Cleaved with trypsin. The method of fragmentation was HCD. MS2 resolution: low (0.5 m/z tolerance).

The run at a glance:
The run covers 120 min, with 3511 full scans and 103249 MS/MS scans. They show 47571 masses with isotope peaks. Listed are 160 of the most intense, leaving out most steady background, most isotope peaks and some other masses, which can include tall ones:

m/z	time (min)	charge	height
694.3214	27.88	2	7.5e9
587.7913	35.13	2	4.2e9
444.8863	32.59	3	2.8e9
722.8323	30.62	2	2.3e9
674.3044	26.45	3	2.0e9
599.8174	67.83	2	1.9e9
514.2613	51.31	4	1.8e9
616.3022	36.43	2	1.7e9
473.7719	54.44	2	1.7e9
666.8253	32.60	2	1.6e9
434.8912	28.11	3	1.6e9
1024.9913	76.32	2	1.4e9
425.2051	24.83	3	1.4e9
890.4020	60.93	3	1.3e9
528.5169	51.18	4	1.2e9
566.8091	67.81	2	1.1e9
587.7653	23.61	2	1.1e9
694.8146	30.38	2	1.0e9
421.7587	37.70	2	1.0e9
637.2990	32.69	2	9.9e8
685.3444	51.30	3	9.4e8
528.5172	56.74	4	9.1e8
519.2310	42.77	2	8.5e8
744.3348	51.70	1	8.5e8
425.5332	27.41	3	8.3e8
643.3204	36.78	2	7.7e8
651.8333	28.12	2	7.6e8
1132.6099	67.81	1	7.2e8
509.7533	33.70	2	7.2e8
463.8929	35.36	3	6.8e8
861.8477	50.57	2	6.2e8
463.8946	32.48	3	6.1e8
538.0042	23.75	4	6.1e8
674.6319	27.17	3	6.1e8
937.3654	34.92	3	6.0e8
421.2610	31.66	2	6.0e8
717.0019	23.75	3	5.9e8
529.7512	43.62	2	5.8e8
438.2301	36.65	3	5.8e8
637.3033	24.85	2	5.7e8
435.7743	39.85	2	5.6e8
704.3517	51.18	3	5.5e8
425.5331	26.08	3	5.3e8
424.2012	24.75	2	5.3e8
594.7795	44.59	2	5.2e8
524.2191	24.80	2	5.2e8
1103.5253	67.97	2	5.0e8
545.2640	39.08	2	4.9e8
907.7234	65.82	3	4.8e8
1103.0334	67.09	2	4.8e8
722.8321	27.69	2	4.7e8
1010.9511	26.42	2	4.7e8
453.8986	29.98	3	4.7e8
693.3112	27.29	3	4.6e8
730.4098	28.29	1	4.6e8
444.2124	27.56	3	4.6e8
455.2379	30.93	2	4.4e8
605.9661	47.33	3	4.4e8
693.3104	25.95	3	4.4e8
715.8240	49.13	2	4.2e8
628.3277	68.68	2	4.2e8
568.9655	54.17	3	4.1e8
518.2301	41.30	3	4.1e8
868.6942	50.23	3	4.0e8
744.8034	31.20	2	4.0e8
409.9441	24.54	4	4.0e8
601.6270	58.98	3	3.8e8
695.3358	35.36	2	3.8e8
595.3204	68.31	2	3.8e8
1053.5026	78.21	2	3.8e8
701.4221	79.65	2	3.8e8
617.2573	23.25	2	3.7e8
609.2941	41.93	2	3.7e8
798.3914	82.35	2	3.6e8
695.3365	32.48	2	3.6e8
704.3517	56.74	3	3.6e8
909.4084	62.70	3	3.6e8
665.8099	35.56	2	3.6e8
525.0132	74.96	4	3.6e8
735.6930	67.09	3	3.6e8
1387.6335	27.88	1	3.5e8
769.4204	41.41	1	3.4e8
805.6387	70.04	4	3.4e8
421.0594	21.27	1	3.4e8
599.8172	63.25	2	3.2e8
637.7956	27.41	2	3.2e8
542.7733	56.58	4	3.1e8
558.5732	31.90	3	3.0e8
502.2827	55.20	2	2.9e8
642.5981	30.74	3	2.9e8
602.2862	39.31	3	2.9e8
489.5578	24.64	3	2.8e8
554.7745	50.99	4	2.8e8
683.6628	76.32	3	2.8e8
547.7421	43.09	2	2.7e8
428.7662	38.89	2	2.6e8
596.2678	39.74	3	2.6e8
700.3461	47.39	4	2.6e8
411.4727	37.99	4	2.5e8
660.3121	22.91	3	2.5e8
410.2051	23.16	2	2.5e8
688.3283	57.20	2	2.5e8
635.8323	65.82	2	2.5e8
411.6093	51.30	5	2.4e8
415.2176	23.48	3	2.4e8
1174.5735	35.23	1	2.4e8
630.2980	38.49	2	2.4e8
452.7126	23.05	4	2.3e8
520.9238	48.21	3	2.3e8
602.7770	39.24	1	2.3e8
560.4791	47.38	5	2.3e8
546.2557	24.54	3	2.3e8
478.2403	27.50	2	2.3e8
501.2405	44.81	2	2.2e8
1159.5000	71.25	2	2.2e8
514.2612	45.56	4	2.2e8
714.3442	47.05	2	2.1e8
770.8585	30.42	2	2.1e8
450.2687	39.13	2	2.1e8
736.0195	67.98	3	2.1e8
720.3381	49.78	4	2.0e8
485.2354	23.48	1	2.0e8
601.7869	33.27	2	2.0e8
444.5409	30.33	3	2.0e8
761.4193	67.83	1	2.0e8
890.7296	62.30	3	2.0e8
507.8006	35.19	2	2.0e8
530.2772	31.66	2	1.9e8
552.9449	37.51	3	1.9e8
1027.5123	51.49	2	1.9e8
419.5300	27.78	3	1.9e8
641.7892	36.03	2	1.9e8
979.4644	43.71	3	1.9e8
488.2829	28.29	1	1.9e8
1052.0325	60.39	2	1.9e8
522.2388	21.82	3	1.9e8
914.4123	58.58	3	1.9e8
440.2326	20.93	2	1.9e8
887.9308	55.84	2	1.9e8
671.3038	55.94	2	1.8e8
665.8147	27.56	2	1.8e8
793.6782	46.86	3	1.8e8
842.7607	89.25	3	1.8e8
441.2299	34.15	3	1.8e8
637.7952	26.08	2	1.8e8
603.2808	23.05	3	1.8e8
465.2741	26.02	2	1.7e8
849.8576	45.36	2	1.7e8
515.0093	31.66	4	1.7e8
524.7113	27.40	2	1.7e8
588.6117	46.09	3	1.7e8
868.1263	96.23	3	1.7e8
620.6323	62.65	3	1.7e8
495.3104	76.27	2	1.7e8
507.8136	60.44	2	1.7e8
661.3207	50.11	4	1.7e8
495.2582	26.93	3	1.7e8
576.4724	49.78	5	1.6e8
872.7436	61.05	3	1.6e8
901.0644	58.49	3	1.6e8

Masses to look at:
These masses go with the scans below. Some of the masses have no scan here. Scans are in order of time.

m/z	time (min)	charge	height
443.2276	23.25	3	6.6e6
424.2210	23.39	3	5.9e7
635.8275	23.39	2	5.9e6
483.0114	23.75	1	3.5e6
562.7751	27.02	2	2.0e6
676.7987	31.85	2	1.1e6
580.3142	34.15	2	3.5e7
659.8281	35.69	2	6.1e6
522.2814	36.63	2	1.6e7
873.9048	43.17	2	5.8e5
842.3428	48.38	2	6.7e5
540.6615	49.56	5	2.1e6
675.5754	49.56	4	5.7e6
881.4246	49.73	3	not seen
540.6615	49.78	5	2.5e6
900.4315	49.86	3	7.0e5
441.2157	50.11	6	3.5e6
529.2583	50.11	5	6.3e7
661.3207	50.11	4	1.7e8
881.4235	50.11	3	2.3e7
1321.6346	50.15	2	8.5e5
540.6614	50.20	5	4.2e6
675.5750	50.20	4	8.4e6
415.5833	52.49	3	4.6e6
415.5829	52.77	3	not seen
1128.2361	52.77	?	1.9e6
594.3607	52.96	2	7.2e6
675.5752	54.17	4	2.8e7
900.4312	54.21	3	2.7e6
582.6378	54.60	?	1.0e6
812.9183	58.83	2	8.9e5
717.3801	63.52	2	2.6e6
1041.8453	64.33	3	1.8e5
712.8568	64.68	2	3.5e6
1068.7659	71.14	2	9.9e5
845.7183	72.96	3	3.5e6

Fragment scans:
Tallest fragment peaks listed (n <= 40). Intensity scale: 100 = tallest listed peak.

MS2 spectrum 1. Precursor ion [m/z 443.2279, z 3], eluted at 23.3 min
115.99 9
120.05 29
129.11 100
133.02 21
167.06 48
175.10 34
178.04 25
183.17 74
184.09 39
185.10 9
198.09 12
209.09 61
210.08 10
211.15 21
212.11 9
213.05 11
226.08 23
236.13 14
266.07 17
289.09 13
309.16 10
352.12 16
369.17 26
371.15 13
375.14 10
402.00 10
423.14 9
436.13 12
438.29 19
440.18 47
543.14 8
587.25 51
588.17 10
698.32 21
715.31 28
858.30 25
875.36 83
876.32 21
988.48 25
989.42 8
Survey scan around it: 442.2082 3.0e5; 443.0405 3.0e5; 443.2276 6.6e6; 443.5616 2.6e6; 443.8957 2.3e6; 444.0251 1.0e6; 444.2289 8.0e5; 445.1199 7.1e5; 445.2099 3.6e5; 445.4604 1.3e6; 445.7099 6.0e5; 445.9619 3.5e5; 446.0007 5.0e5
Ion assignments: y1 (175.10), y2 (369.17), y3 (440.18), y4 (587.25), y5 (715.31), y6 (875.36), y6 2+ (438.29), y7 (988.48), y8 2+ (543.14), b6 2+ (371.15), y2-NH3 (352.12), y3-NH3 (423.14), y5-NH3 (698.32), y6-NH3 (858.30), b2-NH3 (226.08), imm F (120.05), y4 13C (588.17), y6 13C (876.32), y7 13C (989.42)
Candidate peptides:
  NKPIC(+57.02)QFAH(+57.02)R (fairly confident)

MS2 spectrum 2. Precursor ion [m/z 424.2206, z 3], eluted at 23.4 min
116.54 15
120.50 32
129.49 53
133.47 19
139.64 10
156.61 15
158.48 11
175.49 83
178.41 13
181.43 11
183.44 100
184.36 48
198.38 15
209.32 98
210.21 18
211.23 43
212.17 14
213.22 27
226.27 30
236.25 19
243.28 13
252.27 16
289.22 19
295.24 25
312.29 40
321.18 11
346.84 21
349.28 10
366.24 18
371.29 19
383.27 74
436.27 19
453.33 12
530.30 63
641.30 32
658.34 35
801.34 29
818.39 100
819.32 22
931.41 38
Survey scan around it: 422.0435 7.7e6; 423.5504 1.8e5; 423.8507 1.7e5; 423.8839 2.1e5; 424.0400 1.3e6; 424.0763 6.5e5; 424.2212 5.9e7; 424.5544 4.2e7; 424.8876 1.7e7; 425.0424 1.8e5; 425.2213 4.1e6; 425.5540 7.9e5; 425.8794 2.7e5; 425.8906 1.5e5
Relative to scan 1, the neutral mass is about 57.02 Da lighter. Recurring here: that scan's b6 2+. Moved by the same mass: scan 1's y2 to 312.29, y3 to 383.27, y4 to 530.30, y5 to 658.34, y6 to 818.39.
Ion assignments: y2 (312.29), y2 2+ (156.61), y3 (383.27), y4 (530.30), y5 (658.34), y6 (818.39), y7 (931.41), b2 (243.28), b4 (453.33), b6 2+ (371.29), y2-NH3 (295.24), y6-NH3 (801.34), y3-NH3 or b9 3+ (366.24), y6 13C (819.32)
Candidate peptides:
  NKPIC(+57.02)QFAHR (confident)

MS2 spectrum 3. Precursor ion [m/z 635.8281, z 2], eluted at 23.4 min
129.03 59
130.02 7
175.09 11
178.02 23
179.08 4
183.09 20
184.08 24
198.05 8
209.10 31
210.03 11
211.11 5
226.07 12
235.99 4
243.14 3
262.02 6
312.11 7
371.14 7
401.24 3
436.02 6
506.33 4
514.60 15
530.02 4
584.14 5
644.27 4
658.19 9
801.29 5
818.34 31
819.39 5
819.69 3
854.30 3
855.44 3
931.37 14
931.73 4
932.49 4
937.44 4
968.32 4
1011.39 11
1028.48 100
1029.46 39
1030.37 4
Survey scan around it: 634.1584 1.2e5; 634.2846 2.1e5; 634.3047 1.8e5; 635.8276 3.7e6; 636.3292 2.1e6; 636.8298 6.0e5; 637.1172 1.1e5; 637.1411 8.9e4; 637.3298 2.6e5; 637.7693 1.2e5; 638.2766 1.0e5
The same neutral mass as scan 2, in a different charge state and at about the same time. Recurring here: that scan's b2, b6 2+, y5, y6 and y7.
Ion assignments: y1 (175.09), y5 (658.19), y6 (818.34), y7 (931.37), y8 (1028.48), y8 2+ (514.60), b2 (243.14), b6 2+ (371.14), y6-NH3 (801.29), y8-NH3 (1011.39), b2-NH3 (226.07), y6 13C (819.39), y8 13C (1029.46)
Candidate peptides:
  NKPIC(+57.02)QFAHR (confident)

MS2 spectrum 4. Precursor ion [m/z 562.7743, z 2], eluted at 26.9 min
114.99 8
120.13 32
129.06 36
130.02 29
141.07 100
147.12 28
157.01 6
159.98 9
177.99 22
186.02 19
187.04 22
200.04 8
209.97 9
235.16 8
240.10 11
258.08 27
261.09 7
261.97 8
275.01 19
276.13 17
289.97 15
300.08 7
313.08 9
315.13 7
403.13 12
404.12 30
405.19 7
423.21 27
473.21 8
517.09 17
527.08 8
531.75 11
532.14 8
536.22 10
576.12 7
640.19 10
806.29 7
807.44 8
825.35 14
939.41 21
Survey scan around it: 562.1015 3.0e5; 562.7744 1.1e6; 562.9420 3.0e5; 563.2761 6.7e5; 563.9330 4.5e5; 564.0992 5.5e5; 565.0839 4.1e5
Ion assignments: y1 (147.12), y2 (276.13), y3 (423.21), y4 (536.22), y6 (825.35), y7 (939.41), b1 (186.02), b2 (300.08), y1-H2O (129.06), y2-H2O (258.08), y6-H2O (807.44), imm F (120.13)
Candidate peptides:
  (+57.02)-KNC(+57.02)ELFEK (leaning)
  K(+57.02)NC(+57.02)ELFEK (doubtful)
The doubt is over which residue is modified.

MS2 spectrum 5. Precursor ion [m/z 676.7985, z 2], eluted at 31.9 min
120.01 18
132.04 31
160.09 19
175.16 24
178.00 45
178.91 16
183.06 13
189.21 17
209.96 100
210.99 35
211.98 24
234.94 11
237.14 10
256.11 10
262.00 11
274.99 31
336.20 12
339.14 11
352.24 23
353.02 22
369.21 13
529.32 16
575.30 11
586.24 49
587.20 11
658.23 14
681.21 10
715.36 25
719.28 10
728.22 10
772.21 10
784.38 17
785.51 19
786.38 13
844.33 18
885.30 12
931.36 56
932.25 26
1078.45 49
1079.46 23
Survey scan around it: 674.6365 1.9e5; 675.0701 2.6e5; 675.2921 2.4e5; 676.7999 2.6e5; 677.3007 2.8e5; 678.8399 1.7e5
Ion assignments: y1 (175.16), y5 (529.32), y6 (586.24), y7 (715.36), y8 (844.33), y9 (931.36), y10 (1078.45), b2 (274.99), y2-H2O (256.11), imm F (120.01), y6 13C (587.20), y9 13C (932.25), y10 13C (1079.46)
Candidate peptides:
  NC(+57.02)FSEEGPSAVR (confident)

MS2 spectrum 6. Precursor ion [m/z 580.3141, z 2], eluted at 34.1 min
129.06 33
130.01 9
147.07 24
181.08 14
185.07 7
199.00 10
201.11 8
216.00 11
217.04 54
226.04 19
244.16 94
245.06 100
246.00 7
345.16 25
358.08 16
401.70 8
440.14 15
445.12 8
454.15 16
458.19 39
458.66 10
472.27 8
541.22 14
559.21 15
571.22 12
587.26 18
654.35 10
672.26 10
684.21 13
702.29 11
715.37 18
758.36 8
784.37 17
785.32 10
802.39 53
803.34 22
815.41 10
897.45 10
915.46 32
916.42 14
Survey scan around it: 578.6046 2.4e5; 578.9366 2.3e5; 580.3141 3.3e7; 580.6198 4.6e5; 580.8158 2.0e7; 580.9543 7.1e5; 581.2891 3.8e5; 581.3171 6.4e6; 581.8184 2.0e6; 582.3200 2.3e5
Ion assignments: y1 (147.07), y2 (244.16), y3 (345.16), y4 (458.19), y5 (587.26), y6 (715.37), y7 (802.39), y7 2+ (401.70), y8 (915.46), b2 (245.06), b3 (358.08), b4 (445.12), b6 (702.29), b7 (815.41), b8 (916.42), y1-H2O (129.06), y2-H2O (226.04), y4-H2O (440.14), y7-H2O (784.37), y8-H2O (897.45), b6-H2O (684.21), a2 (217.04), b8 2+ or y8 2+ (458.66), p-H2O 2+ (571.22), y7-H2O 13C (785.32), y7 13C (803.34)
Candidate peptides:
  DELSKELTPK (confident)

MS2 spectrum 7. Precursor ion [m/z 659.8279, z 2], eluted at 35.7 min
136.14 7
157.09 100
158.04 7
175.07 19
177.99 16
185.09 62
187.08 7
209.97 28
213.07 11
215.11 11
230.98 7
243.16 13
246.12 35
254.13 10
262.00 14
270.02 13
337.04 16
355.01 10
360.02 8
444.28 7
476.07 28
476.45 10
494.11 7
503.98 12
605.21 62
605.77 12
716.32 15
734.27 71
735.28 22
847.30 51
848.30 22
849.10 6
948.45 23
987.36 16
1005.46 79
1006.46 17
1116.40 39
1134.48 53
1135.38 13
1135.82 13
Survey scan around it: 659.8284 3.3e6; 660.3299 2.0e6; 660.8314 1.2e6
Ion assignments: y1 (175.07), y2 (246.12), y4 (476.07), y5 (605.21), y6 (734.27), y7 (847.30), y8 (948.45), y9 (1005.46), y10 (1134.48), b2 (185.09), y6-H2O (716.32), y9-H2O (987.36), y9-H2O 2+ (494.11), a5 (444.28), a2 or y1-H2O (157.09), y6 13C (735.28), y7 13C (848.30), y9 13C (1006.46), y10 13C (1135.38)
Candidate peptides:
  ALEGTLEETEAR (confident)

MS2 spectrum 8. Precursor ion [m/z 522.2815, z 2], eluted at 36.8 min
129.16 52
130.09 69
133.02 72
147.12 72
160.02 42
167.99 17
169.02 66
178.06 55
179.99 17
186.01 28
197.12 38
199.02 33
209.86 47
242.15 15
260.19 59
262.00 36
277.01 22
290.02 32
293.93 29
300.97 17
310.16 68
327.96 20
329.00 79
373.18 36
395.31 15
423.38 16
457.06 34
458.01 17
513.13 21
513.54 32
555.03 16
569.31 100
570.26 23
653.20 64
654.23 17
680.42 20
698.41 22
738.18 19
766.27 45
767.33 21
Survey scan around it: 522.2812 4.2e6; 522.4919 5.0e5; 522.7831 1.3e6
Ion assignments: no assignments
Candidate peptides: unknown

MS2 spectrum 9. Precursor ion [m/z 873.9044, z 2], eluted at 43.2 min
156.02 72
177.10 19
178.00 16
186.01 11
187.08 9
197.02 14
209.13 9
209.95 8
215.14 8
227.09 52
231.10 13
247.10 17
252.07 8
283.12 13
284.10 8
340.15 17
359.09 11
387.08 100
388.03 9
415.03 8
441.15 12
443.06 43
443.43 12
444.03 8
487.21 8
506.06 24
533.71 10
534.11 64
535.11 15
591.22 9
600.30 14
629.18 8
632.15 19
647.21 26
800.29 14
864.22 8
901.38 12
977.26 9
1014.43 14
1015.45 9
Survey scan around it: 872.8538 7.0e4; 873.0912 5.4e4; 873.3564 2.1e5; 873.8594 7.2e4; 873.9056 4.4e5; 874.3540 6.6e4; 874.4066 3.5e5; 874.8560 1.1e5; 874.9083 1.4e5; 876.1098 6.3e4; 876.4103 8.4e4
Ion assignments: y2 (247.10), b6 (632.15), b8 (800.29), b9 (901.38), b10 (1014.43), b12 2+ (600.30), y3-NH3 (359.09), b3-H2O (283.12), b10 13C (1015.45)
Candidate peptides:
  GDKESDPATINAATELD (fairly confident)
  GDKESDPATINAATEID (doubtful)
Mass alone cannot separate the I and L versions.

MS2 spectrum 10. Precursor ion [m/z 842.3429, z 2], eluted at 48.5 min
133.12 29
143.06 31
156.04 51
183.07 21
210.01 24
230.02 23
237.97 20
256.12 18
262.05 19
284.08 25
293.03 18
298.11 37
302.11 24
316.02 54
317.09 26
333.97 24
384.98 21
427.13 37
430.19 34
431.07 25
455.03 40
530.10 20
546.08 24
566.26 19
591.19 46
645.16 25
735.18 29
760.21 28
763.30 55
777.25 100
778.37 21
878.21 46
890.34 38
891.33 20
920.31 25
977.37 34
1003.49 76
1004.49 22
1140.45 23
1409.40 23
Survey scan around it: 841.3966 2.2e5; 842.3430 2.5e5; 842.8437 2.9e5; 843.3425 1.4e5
Ion assignments: y1 (156.04), y2 (316.02), y4 (591.19), y6 (763.30), y7 (878.21), y8 (977.37), y9 (1140.45), b3 (284.08), y2-H2O (298.11), y3-NH3 (427.13), a3 (256.12)
Candidate peptides:
  LP(+15.99)GMEYVDGDFQC(+57.02)H (fairly confident)
  LPGM(+15.99)EYVDGDFQC(+57.02)H (doubtful)
The doubt is over which residue is modified.

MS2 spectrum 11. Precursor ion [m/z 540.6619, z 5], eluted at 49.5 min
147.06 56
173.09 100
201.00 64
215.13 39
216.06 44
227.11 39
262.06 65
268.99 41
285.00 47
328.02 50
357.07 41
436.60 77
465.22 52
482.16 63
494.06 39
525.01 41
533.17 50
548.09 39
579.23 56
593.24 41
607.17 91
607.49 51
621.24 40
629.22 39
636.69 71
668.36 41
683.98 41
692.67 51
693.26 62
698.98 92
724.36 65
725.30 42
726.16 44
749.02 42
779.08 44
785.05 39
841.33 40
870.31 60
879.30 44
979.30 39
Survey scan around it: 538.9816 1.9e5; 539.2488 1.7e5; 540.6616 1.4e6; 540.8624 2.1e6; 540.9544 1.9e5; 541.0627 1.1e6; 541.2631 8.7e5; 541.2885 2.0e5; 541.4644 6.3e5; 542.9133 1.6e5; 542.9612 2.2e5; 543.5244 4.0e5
Ion assignments: y1 (147.06), y2 (262.06), y5 (607.17), y11 2+ (693.26), y14 2+ (879.30), y16 2+ (979.30), b2 (201.00), a2 (173.09)
Candidate peptides:
  LSQEFHSLEDKLDLDH(+57.02)KSEEDK (tentative)
  LSQEFHSLEDKLDLDHK(+57.02)SEEDK (doubtful)
  LSQEFHSLEDKLDLD(+57.02)HKSEEDK (doubtful)
The doubt is over which residue is modified.

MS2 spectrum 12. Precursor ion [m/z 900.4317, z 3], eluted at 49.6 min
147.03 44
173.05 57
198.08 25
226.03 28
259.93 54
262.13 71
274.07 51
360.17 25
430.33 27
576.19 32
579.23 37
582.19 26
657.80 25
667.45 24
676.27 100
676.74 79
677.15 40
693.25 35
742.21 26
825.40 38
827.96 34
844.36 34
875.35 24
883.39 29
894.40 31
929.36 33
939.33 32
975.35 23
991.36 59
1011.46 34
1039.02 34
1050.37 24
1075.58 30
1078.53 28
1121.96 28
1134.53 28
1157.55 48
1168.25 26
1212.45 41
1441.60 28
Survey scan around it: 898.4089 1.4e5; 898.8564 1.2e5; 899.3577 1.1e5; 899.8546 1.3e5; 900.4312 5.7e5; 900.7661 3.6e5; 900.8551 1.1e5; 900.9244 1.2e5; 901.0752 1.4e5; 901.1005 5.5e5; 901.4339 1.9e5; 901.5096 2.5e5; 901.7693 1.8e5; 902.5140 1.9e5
Ion assignments: y1 (147.03), y2 (262.13), y7 (929.36), y9 (1157.55), y9 2+ (579.23), y11 2+ (693.25), y18 2+ (1121.96), b6 (742.21), b11 2+ (657.80), a2 (173.05), a4 (430.33), p-H2O 3+ (894.40)
Candidate peptides:
  LSQEFHSLEDKLDLDH(+57.02)KSEEDK (doubtful)
  LSQEFHSLEDKLDLDHKSEE(+57.02)DK (doubtful)
The doubt is over which residue is modified.

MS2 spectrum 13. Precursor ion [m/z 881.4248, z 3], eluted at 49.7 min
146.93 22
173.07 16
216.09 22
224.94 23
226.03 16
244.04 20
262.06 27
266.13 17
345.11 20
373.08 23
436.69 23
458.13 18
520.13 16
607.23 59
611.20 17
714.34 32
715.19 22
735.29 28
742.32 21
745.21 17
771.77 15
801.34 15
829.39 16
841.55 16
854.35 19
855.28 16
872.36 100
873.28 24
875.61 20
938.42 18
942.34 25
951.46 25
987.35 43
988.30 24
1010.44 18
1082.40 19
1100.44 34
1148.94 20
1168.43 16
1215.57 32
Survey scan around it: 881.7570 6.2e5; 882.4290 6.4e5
Ion assignments: y1 (146.93), y2 (262.06), y4 (520.13), y5 (607.23), y6 (735.29), y7 (872.36), y7 2+ (436.69), y8 (987.35), y9 (1100.44), y10 (1215.57), b4 (458.13), b6 (742.32), b7 (829.39), b8 (942.34), b12 2+ (714.34), b13 2+ (771.77), y2-H2O (244.04), y3-H2O (373.08), y7-H2O (854.35), y9-H2O (1082.40), b10-H2O (1168.43), a2 (173.07), a7 (801.34), y17-H2O 2+ or b17-NH3 2+ (1010.44), y19-NH3 2+ or y19-H2O 2+ (1148.94), p-H2O 3+ (875.61), y7 13C (873.28), y8 13C (988.30)
Candidate peptides:
  LSQEFHSLEDKLDLDHKSEEDK (confident)

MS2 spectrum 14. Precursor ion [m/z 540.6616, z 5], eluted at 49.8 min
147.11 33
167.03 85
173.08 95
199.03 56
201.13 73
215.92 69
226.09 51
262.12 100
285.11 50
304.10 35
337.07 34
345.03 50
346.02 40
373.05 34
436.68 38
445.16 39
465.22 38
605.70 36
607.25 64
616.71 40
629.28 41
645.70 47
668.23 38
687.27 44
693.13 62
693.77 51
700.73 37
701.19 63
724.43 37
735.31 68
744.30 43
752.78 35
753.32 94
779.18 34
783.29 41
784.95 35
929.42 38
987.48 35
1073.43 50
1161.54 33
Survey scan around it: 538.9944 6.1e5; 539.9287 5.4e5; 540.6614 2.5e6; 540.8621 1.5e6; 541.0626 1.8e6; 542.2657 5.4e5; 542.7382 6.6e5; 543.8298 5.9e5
Ion assignments: y1 (147.11), y2 (262.12), y5 (607.25), y6 (735.31), y7 (929.42), y11 2+ (693.77), b2 (201.13), a2 (173.08)
Candidate peptides:
  LSQEFHSLEDKLDLDH(+57.02)KSEEDK (doubtful)
  LSQEFH(+57.02)SLEDKLDLDHKSEEDK (doubtful)
  LSQEFHSLEDKLD(+57.02)LDHKSEEDK (doubtful)
The doubt is over which residue is modified.

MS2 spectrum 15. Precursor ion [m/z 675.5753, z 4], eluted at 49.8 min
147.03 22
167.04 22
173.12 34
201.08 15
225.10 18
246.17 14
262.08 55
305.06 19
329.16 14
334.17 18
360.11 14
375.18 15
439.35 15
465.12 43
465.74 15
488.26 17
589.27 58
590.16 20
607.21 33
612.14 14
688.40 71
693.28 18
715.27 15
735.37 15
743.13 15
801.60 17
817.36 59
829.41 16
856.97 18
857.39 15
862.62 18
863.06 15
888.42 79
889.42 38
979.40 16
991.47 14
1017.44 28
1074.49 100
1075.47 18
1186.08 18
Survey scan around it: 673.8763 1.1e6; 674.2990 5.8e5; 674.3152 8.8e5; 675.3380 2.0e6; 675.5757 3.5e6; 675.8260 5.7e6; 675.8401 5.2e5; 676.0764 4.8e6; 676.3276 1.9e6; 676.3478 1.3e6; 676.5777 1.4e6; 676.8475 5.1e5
Compared with scan 13, this peptide measures about 57.02 Da heavier. Recurring here: that scan's b7, y1, y2, y5 and y6. Shifted by that mass, divided by the ion's charge: scan 13's y7 2+ to 465.12.
Ion assignments: y1 (147.03), y2 (262.08), y5 (607.21), y6 (735.37), y7 2+ (465.12), y11 2+ (693.28), y16 2+ (979.40), y19 2+ (1186.08), y21 3+ (863.06), b2 (201.08), b3 (329.16), b7 (829.41), a2 (173.12)
Candidate peptides:
  LSQEFHSLEDKLDLDH(+57.02)KSEEDK (tentative)
  LSQEFHSLEDKLD(+57.02)LDHKSEEDK (doubtful)
The doubt is over which residue is modified.

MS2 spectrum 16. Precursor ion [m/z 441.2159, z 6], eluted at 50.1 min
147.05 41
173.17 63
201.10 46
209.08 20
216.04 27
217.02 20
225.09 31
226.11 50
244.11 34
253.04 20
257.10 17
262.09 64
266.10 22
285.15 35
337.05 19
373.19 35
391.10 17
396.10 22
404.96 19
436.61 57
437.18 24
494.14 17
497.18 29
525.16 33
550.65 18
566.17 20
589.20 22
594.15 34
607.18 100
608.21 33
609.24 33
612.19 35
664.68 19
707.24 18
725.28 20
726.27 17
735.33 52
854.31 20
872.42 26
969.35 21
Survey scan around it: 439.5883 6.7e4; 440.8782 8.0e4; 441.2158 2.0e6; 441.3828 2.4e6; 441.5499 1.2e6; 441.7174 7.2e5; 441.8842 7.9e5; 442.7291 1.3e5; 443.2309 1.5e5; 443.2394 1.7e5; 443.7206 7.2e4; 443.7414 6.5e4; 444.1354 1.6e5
The same neutral mass as scan 13, in a different charge state and at about the same time. Shared peaks include scan 13's y1, y2, y5, y6 and y7.
Ion assignments: y1 (147.05), y2 (262.09), y3 (391.10), y5 (607.18), y6 (735.33), y7 (872.42), y8 2+ (494.14), y9 2+ (550.65), y11 2+ (664.68), b2 (201.10), y2-H2O (244.11), y5-H2O (589.20), y7-H2O (854.31), y8-H2O (969.35), b6-NH3 (725.28), a2 (173.17), y5 13C (608.21)
Candidate peptides:
  LSQEFHSLEDKLDLDHKSEEDK (confident)

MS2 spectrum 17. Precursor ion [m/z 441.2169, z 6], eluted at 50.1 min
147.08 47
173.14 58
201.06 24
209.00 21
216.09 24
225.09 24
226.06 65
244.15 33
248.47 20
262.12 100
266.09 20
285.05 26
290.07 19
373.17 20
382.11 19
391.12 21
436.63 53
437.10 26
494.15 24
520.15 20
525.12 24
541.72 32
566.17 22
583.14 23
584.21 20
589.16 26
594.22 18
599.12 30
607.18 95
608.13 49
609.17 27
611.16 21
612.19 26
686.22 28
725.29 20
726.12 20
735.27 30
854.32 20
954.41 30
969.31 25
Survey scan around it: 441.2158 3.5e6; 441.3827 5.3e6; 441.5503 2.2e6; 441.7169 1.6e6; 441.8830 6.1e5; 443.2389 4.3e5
Same neutral mass as scan 13, in a different charge state and at about the same time. Recurring here: that scan's y1, y2, y4, y5, y6 and y7 2+.
Ion assignments: y1 (147.08), y2 (262.12), y3 (391.12), y4 (520.15), y5 (607.18), y6 (735.27), y7 2+ (436.63), y8 2+ (494.15), b2 (201.06), b10 2+ (594.22), b16 2+ (954.41), y3-H2O (373.17), y5-H2O (589.16), y7-H2O (854.32), y8-H2O (969.31), b6-NH3 (725.29), a2 (173.14), y5 13C (608.13)
Candidate peptides:
  LSQEFHSLEDKLDLDHKSEEDK (confident)

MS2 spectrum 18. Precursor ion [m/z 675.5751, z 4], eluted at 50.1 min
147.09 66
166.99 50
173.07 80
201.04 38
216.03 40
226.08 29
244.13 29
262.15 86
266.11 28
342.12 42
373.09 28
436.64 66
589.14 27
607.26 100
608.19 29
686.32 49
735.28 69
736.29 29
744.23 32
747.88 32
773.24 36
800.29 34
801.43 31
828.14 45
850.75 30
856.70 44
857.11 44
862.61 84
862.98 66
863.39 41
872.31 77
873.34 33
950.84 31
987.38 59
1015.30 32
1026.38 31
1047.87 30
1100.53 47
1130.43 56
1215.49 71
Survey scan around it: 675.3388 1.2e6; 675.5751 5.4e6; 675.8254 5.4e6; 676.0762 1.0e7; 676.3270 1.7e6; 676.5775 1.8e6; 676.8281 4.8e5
Relative to scan 17, the neutral mass is about 57.01 Da heavier. The peaks in common include scan 17's b2, y1, y2, y5, y6 and y7 2+.
Ion assignments: y1 (147.09), y2 (262.15), y5 (607.26), y6 (735.28), y7 (872.31), y7 2+ (436.64), y8 (987.38), y9 (1100.53), y10 (1215.49), y14 2+ (850.75), y16 2+ (950.84), y17 2+ (1047.87), y21 3+ (862.98), b2 (201.04), b11 2+ (686.32), b13 2+ (800.29), b14 2+ (857.11), y2-H2O (244.13), y3-H2O (373.09), y5-H2O (589.14), a2 (173.07), y5 13C (608.19), y6 13C (736.29), y7 13C (873.34)
Candidate peptides:
  LSQEFH(+57.02)SLEDKLDLDHKSEEDK (tentative)
  LSQE(+57.02)FHSLEDKLDLDHKSEEDK (doubtful)
The doubt is over which residue is modified.

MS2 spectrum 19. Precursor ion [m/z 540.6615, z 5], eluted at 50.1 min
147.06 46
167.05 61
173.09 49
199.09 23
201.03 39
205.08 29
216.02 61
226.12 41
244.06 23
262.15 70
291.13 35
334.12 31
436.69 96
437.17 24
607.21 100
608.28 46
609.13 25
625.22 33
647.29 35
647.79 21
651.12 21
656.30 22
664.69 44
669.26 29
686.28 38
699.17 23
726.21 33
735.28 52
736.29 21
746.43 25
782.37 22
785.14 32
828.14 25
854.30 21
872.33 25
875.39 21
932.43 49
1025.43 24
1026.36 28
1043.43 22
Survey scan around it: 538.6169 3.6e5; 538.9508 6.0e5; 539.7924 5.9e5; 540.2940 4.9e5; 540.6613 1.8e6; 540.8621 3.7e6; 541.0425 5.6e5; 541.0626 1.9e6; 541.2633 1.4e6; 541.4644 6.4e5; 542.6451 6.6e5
Ion assignments: no assignments
Candidate peptides: not identified

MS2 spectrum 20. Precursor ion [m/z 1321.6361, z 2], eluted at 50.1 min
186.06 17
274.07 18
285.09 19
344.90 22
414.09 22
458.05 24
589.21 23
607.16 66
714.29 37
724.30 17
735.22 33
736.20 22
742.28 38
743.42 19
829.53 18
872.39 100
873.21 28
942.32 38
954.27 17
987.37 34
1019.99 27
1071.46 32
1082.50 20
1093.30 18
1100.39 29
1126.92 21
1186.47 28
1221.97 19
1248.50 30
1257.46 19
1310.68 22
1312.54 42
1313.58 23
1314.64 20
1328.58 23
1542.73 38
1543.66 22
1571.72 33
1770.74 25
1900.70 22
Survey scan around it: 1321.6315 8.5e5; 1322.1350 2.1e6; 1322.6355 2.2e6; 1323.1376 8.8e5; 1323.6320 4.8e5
The same neutral mass as scan 13, in a different charge state and at about the same time. Shared peaks include scan 13's b4, b6, b8, y5, y6, y7, y8 and y9.
Ion assignments: y5 (607.16), y6 (735.22), y7 (872.39), y8 (987.37), y9 (1100.39), y11 (1328.58), y13 (1571.72), y16 (1900.70), y18 2+ (1093.30), y20 2+ (1221.97), b4 (458.05), b6 (742.28), b8 (942.32), b9 (1071.46), b10 (1186.47), b13 (1542.73), b15 (1770.74), b21 2+ (1248.50), y5-H2O (589.21), y9-H2O (1082.50), b6-H2O (724.30), a6 or b12 2+ (714.29), p-H2O 2+ (1312.54), b6 13C (743.42), y7 13C (873.21), b13 13C (1543.66)
Candidate peptides:
  LSQEFHSLEDKLDLDHKSEEDK (confident)

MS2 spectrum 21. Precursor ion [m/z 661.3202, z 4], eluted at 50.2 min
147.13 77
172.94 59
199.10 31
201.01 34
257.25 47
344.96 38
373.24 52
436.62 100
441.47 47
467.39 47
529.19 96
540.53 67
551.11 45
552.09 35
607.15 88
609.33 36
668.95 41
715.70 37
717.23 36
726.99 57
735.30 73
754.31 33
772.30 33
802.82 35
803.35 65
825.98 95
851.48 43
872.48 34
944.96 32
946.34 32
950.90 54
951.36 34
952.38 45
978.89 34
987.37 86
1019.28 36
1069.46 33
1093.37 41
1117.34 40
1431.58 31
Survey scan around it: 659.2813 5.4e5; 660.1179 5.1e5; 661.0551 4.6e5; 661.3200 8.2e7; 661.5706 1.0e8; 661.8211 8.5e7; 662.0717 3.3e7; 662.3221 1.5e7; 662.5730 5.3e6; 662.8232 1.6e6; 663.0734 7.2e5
Same neutral mass as scan 16, in a different charge state and at about the same time. Recurring here: scan 16's b2, y1, y5, y6 and y7.
Ion assignments: y1 (147.13), y5 (607.15), y6 (735.30), y7 (872.48), y8 (987.37), y16 2+ (950.90), y17 2+ (1019.28), y18 2+ (1093.37), b2 (201.01), a2 (172.94), b13 2+ or y19 3+ (772.30)
Candidate peptides:
  LSQEFHSLEDKLDLDHKSEEDK (fairly confident)

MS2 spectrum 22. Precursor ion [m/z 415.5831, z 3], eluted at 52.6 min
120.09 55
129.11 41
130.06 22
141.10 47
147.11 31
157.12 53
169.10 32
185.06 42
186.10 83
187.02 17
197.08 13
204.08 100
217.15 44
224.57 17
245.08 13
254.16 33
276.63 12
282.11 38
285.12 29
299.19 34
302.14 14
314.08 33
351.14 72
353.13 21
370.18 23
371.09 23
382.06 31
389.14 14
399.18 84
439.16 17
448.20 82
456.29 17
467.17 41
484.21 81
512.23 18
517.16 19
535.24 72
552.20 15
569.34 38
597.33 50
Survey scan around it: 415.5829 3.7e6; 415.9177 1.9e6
Ion assignments: y1 (147.11), y2 (204.08), y3 (351.14), y4 (448.20), y4 2+ (224.57), y5 (535.24), b3 (370.18), b4 (484.21), b5 (597.33), b7 2+ (399.18), b9-H2O 2+ (512.23), a4 (456.29), y2-H2O or b3 2+ (186.10), b2 or b5 2+ (299.19), imm F (120.09)
Candidate peptides:
  (+57.02)-IKANLLSPFGK (leaning)

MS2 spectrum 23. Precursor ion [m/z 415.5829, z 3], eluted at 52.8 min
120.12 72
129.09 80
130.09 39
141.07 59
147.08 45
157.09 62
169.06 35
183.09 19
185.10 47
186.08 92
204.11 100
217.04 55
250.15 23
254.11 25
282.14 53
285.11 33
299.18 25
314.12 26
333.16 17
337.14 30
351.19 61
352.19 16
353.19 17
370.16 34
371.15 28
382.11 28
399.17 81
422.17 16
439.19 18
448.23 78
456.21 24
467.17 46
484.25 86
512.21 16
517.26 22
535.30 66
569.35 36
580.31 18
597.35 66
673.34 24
Ion assignments: y1 (147.08), y2 (204.11), y3 (351.19), y4 (448.23), y5 (535.30), b3 (370.16), b4 (484.25), b5 (597.35), b7 2+ (399.17), y1-H2O (129.09), y3-H2O (333.16), y5-H2O (517.26), b5-NH3 (580.31), b9-H2O 2+ (512.21), y2-H2O or b3 2+ (186.08), b2 or b5 2+ (299.18), b8-NH3 2+ or b8-H2O 2+ (439.19), imm F (120.12)
Candidate peptides:
  (+57.02)-IKANLLSPFGK (leaning)

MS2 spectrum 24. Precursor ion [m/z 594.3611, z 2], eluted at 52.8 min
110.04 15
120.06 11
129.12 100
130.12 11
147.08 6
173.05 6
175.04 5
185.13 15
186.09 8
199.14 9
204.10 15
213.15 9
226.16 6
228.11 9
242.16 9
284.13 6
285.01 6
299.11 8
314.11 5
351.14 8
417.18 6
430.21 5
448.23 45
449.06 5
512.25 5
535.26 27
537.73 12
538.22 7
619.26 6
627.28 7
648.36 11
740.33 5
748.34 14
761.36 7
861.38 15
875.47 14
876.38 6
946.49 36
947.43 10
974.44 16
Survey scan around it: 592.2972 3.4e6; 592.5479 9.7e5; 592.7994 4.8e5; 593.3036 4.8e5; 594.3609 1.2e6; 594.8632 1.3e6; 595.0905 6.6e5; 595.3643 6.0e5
Ion assignments: y1 (147.08), y2 (204.10), y3 (351.14), y4 (448.23), y5 (535.26), y6 (648.36), y7 (761.36), y8 (875.47), y9 (946.49), y10 2+ (537.73), b2 (242.16), b7 (740.33), y1-H2O (129.12), y4-H2O (430.21), imm F (120.06), y4 13C (449.06), y8 13C (876.38), y9 13C (947.43)
Candidate peptides:
  IKANLLSPFGK (confident)

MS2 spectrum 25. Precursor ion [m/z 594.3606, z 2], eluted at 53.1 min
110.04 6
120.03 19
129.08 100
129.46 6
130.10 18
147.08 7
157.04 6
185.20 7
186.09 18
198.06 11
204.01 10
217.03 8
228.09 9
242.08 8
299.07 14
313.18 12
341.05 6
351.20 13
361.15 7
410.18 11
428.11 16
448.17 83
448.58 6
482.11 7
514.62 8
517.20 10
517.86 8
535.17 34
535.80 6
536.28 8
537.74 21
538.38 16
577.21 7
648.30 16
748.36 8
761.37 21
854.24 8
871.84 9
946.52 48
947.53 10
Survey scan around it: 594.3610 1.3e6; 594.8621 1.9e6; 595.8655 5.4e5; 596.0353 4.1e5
The same precursor as scan 24 and at about the same time. The peaks in common include that scan's y2, y3, y4, y5, y6, y7, y9 and y10 2+.
Ion assignments: y1 (147.08), y2 (204.01), y3 (351.20), y4 (448.17), y5 (535.17), y6 (648.30), y7 (761.37), y9 (946.52), y10 2+ (537.74), b2 (242.08), b3 (313.18), y1-H2O (129.08), y2-H2O (186.09), y5-H2O (517.20), b4-NH3 (410.18), imm F (120.03), y9 13C (947.53)
Candidate peptides:
  IKANLLSPFGK (confident)

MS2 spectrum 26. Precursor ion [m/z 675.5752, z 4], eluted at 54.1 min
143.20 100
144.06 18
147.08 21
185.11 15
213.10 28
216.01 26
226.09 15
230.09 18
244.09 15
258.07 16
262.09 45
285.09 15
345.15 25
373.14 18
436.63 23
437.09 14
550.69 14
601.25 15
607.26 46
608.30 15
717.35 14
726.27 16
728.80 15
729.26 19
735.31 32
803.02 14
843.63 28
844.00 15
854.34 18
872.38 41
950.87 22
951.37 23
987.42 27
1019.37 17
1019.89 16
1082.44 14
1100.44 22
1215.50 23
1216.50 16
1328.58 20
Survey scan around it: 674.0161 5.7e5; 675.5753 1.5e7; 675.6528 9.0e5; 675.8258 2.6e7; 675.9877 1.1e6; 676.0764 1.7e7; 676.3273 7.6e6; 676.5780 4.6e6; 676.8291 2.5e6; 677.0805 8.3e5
Compared with scan 17, this peptide measures about 57.01 Da heavier. Recurring here: scan 17's y1, y2, y5, y6 and y7 2+. Shifted by that mass: that scan's b2 to 258.07.
Ion assignments: y1 (147.08), y2 (262.09), y5 (607.26), y6 (735.31), y7 (872.38), y7 2+ (436.63), y8 (987.42), y9 (1100.44), y9 2+ (550.69), y10 (1215.50), y11 (1328.58), y12 2+ (728.80), y16 2+ (951.37), y17 2+ (1019.37), y21 3+ (844.00), b2 (258.07), y2-H2O (244.09), y3-H2O (373.14), y6-H2O (717.35), y7-H2O (854.34), y9-H2O (1082.44), a1 (143.20), a2 (230.09), y5 13C (608.30), y10 13C (1216.50)
Candidate peptides:
  (+57.02)-LSQEFHSLEDKLDLDHKSEEDK (leaning)

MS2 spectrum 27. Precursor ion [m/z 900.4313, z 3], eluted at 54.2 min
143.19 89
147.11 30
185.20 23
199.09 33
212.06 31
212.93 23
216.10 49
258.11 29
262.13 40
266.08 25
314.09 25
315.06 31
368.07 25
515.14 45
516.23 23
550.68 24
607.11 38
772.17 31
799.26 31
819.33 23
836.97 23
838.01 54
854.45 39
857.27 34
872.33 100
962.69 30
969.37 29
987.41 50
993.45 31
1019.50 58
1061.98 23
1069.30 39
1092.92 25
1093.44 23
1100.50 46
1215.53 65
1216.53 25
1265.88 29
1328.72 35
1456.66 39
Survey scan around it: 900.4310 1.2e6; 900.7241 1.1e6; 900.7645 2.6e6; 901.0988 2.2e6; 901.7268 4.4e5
Ion assignments: y1 (147.11), y2 (262.13), y5 (607.11), y7 (872.33), y8 (987.41), y9 (1100.50), y9 2+ (550.68), y10 (1215.53), y11 (1328.72), y12 (1456.66), y17 2+ (1019.50), y18 2+ (1092.92), y19 3+ (772.17), b2 (258.11), b4 (515.14), b6 (799.26), b14 2+ (857.27), y8-H2O (969.37), a1 (143.19), b3-H2O or y6 2+ (368.07), y10 13C (1216.53)
Candidate peptides:
  (+57.02)-LSQEFHSLEDKLDLDHKSEEDK (tentative)
  LSQE(+57.02)FHSLEDKLDLDHKSEEDK (doubtful)
The doubt is over which residue is modified.

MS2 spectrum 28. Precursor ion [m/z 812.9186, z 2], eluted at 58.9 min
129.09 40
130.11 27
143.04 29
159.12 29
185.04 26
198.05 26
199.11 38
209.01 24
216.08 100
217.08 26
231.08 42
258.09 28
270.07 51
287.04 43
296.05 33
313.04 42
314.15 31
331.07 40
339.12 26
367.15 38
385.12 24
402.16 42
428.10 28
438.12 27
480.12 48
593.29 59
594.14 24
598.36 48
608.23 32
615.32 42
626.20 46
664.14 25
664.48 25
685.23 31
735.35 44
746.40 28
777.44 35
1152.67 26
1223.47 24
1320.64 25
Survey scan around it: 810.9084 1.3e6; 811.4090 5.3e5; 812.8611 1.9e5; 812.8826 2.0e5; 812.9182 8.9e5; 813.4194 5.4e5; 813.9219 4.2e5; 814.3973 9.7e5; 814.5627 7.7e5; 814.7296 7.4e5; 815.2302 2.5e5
Ion assignments: y6 (626.20), y12 (1152.67), y13 (1223.47), b2 (216.08), b3 (331.07), b4 (402.16), b7 (615.32), b14 (1320.64), y2-H2O (159.12), b2-H2O (198.05), b2-NH3 (199.11), b3-H2O (313.04), b4-NH3 (385.12)
Candidate peptides:
  NTDAAAALLASHAIQGT (fairly confident)

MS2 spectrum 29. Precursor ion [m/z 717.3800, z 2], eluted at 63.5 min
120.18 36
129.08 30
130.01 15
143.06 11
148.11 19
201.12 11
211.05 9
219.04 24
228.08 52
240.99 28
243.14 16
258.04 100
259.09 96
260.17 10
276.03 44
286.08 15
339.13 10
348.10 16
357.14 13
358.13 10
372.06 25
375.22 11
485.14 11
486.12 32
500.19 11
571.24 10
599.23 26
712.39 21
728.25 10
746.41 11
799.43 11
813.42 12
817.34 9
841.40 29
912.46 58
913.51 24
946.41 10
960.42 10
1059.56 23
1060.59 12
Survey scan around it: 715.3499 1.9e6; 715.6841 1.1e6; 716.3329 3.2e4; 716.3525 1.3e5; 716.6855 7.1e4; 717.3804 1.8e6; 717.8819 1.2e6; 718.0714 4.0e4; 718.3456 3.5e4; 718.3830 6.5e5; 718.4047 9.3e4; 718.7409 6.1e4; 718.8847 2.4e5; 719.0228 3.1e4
Ion assignments: y1 (148.11), y2 (276.03), y3 (375.22), b2 (228.08), b3 (357.14), b4 (486.12), b5 (599.23), b6 (712.39), b7 (841.40), b8 (912.46), b9 (1059.56), y2-H2O (258.04), y7-H2O (817.34), b2-NH3 (211.05), b3-H2O (339.13), a5 (571.24), a7 (813.42), imm F (120.18), b8 13C (913.51), b9 13C (1060.59)
Candidate peptides:
  VKEEIIEAFVQE (confident)

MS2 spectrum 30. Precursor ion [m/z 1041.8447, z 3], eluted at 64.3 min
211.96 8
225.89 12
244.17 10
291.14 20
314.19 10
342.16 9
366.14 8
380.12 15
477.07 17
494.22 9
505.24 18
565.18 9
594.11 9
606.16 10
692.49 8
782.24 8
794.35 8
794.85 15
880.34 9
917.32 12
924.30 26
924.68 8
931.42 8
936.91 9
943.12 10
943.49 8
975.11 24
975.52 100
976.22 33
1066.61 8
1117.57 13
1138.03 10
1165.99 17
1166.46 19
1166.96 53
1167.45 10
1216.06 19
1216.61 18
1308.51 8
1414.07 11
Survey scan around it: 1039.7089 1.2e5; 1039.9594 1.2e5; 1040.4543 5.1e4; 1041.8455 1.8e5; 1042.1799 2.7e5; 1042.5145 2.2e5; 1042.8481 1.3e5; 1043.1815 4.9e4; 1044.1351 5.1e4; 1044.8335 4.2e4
Ion assignments: y3 (291.14), y5 (505.24), y9 (917.32), y16 2+ (794.85), y18 2+ (880.34), y23 2+ (1138.03), y24 2+ (1166.46), y25 2+ (1216.06), y27 2+ (1308.51), y30 2+ (1414.07), y30 3+ (943.12), b22 2+ (975.11), b13-NH3 (1117.57)
Candidate peptides:
  EAPGPGGQVGGQVETGDAGGRAEELLGETLGSK (fairly confident)

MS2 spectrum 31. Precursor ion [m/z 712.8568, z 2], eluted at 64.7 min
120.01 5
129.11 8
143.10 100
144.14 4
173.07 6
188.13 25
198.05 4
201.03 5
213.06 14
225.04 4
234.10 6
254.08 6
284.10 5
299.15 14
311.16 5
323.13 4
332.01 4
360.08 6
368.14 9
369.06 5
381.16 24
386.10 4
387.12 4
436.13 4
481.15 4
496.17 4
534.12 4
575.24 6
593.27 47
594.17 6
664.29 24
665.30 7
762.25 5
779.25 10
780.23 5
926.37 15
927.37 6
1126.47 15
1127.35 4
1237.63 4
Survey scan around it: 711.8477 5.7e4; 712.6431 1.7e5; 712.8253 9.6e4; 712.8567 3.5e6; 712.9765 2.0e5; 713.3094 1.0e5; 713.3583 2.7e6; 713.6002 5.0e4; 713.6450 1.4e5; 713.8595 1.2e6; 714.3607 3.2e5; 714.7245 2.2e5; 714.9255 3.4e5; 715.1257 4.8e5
Ion assignments: y2 (234.10), y3 (381.16), y4 (496.17), y5 (593.27), y6 (664.29), y7 (779.25), y8 (926.37), y10 (1126.47), b2 (299.15), b3 (386.10), y1-H2O (129.11), y5-H2O (575.24), y7-NH3 (762.25), y11-NH3 (1237.63), b3-H2O (368.14), b4-H2O (481.15), a1 (143.10), imm F (120.01), y5 13C (594.17), y6 13C (665.30), y7 13C (780.23), y8 13C (927.37), y10 13C (1127.35)
Candidate peptides:
  (+57.02)-LQSLFDAPDFSK (leaning)

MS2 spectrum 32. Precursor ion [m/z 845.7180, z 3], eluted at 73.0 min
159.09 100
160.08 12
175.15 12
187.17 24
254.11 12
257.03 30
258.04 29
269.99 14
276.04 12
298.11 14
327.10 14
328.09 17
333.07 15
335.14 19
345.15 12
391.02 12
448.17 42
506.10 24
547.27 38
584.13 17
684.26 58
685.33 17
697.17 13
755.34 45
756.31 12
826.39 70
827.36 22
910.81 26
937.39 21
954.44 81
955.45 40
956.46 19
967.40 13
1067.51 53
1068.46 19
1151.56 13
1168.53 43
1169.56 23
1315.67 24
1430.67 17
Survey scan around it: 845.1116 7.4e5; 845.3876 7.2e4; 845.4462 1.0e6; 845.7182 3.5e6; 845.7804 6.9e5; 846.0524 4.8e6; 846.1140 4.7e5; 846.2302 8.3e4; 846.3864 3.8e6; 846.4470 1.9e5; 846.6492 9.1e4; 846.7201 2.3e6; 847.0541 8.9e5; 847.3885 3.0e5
Ion assignments: y1 (175.15), y2 (335.14), y3 (448.17), y4 (547.27), y5 (684.26), y6 (755.34), y7 (826.39), y8 (954.44), y9 (1067.51), y10 (1168.53), y11 (1315.67), y12 (1430.67), y15 2+ (910.81), y16 2+ (967.40), y8-NH3 (937.39), y10-NH3 (1151.56), b6-H2O (584.13), imm W (159.09), y5 13C (685.33), y6 13C (756.31), y7 13C (827.36), y8 13C (955.45), y9 13C (1068.46), y10 13C (1169.56)
Candidate peptides:
  AGEWGTIC(+57.02)DDDFTLQAAHVLC(+57.02)R (confident)

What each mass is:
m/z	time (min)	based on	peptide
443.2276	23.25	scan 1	NKPIC(+57.02)QFAH(+57.02)R
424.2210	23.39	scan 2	NKPIC(+57.02)QFAHR
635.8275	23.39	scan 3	NKPIC(+57.02)QFAHR
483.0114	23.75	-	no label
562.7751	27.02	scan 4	(+57.02)-KNC(+57.02)ELFEK (site uncertain)
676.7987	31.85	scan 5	NC(+57.02)FSEEGPSAVR
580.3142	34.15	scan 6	DELSKELTPK
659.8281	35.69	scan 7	ALEGTLEETEAR
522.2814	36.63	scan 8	no label
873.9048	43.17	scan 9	GDKESDPATINAATELD
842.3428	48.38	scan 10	LP(+15.99)GMEYVDGDFQC(+57.02)H (site uncertain)
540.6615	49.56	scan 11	LSQEFHSLEDKLDLDH(+57.02)KSEEDK (uncertain)
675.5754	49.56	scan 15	LSQEFHSLEDKLDLDH(+57.02)KSEEDK (uncertain)
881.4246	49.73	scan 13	LSQEFHSLEDKLDLDHKSEEDK
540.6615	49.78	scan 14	LSQEFHSLEDKLDLDH(+57.02)KSEEDK (only a guess)
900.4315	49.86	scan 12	LSQEFHSLEDKLDLDH(+57.02)KSEEDK (only a guess)
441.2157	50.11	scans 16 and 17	LSQEFHSLEDKLDLDHKSEEDK
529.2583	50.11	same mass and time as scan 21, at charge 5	LSQEFHSLEDKLDLDHKSEEDK
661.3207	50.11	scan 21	LSQEFHSLEDKLDLDHKSEEDK
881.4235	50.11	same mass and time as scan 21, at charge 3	LSQEFHSLEDKLDLDHKSEEDK
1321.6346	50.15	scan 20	LSQEFHSLEDKLDLDHKSEEDK
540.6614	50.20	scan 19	no label
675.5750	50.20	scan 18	LSQEFH(+57.02)SLEDKLDLDHKSEEDK (uncertain)
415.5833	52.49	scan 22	(+57.02)-IKANLLSPFGK (uncertain)
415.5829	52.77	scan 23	(+57.02)-IKANLLSPFGK (uncertain)
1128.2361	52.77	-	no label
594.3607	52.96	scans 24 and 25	IKANLLSPFGK
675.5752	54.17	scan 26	(+57.02)-LSQEFHSLEDKLDLDHKSEEDK (uncertain)
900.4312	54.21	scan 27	(+57.02)-LSQEFHSLEDKLDLDHKSEEDK (only a guess)
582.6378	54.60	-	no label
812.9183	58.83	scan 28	NTDAAAALLASHAIQGT
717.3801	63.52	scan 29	VKEEIIEAFVQE
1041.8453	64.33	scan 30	EAPGPGGQVGGQVETGDAGGRAEELLGETLGSK
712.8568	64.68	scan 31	(+57.02)-LQSLFDAPDFSK (uncertain)
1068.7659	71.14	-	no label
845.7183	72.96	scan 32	AGEWGTIC(+57.02)DDDFTLQAAHVLC(+57.02)R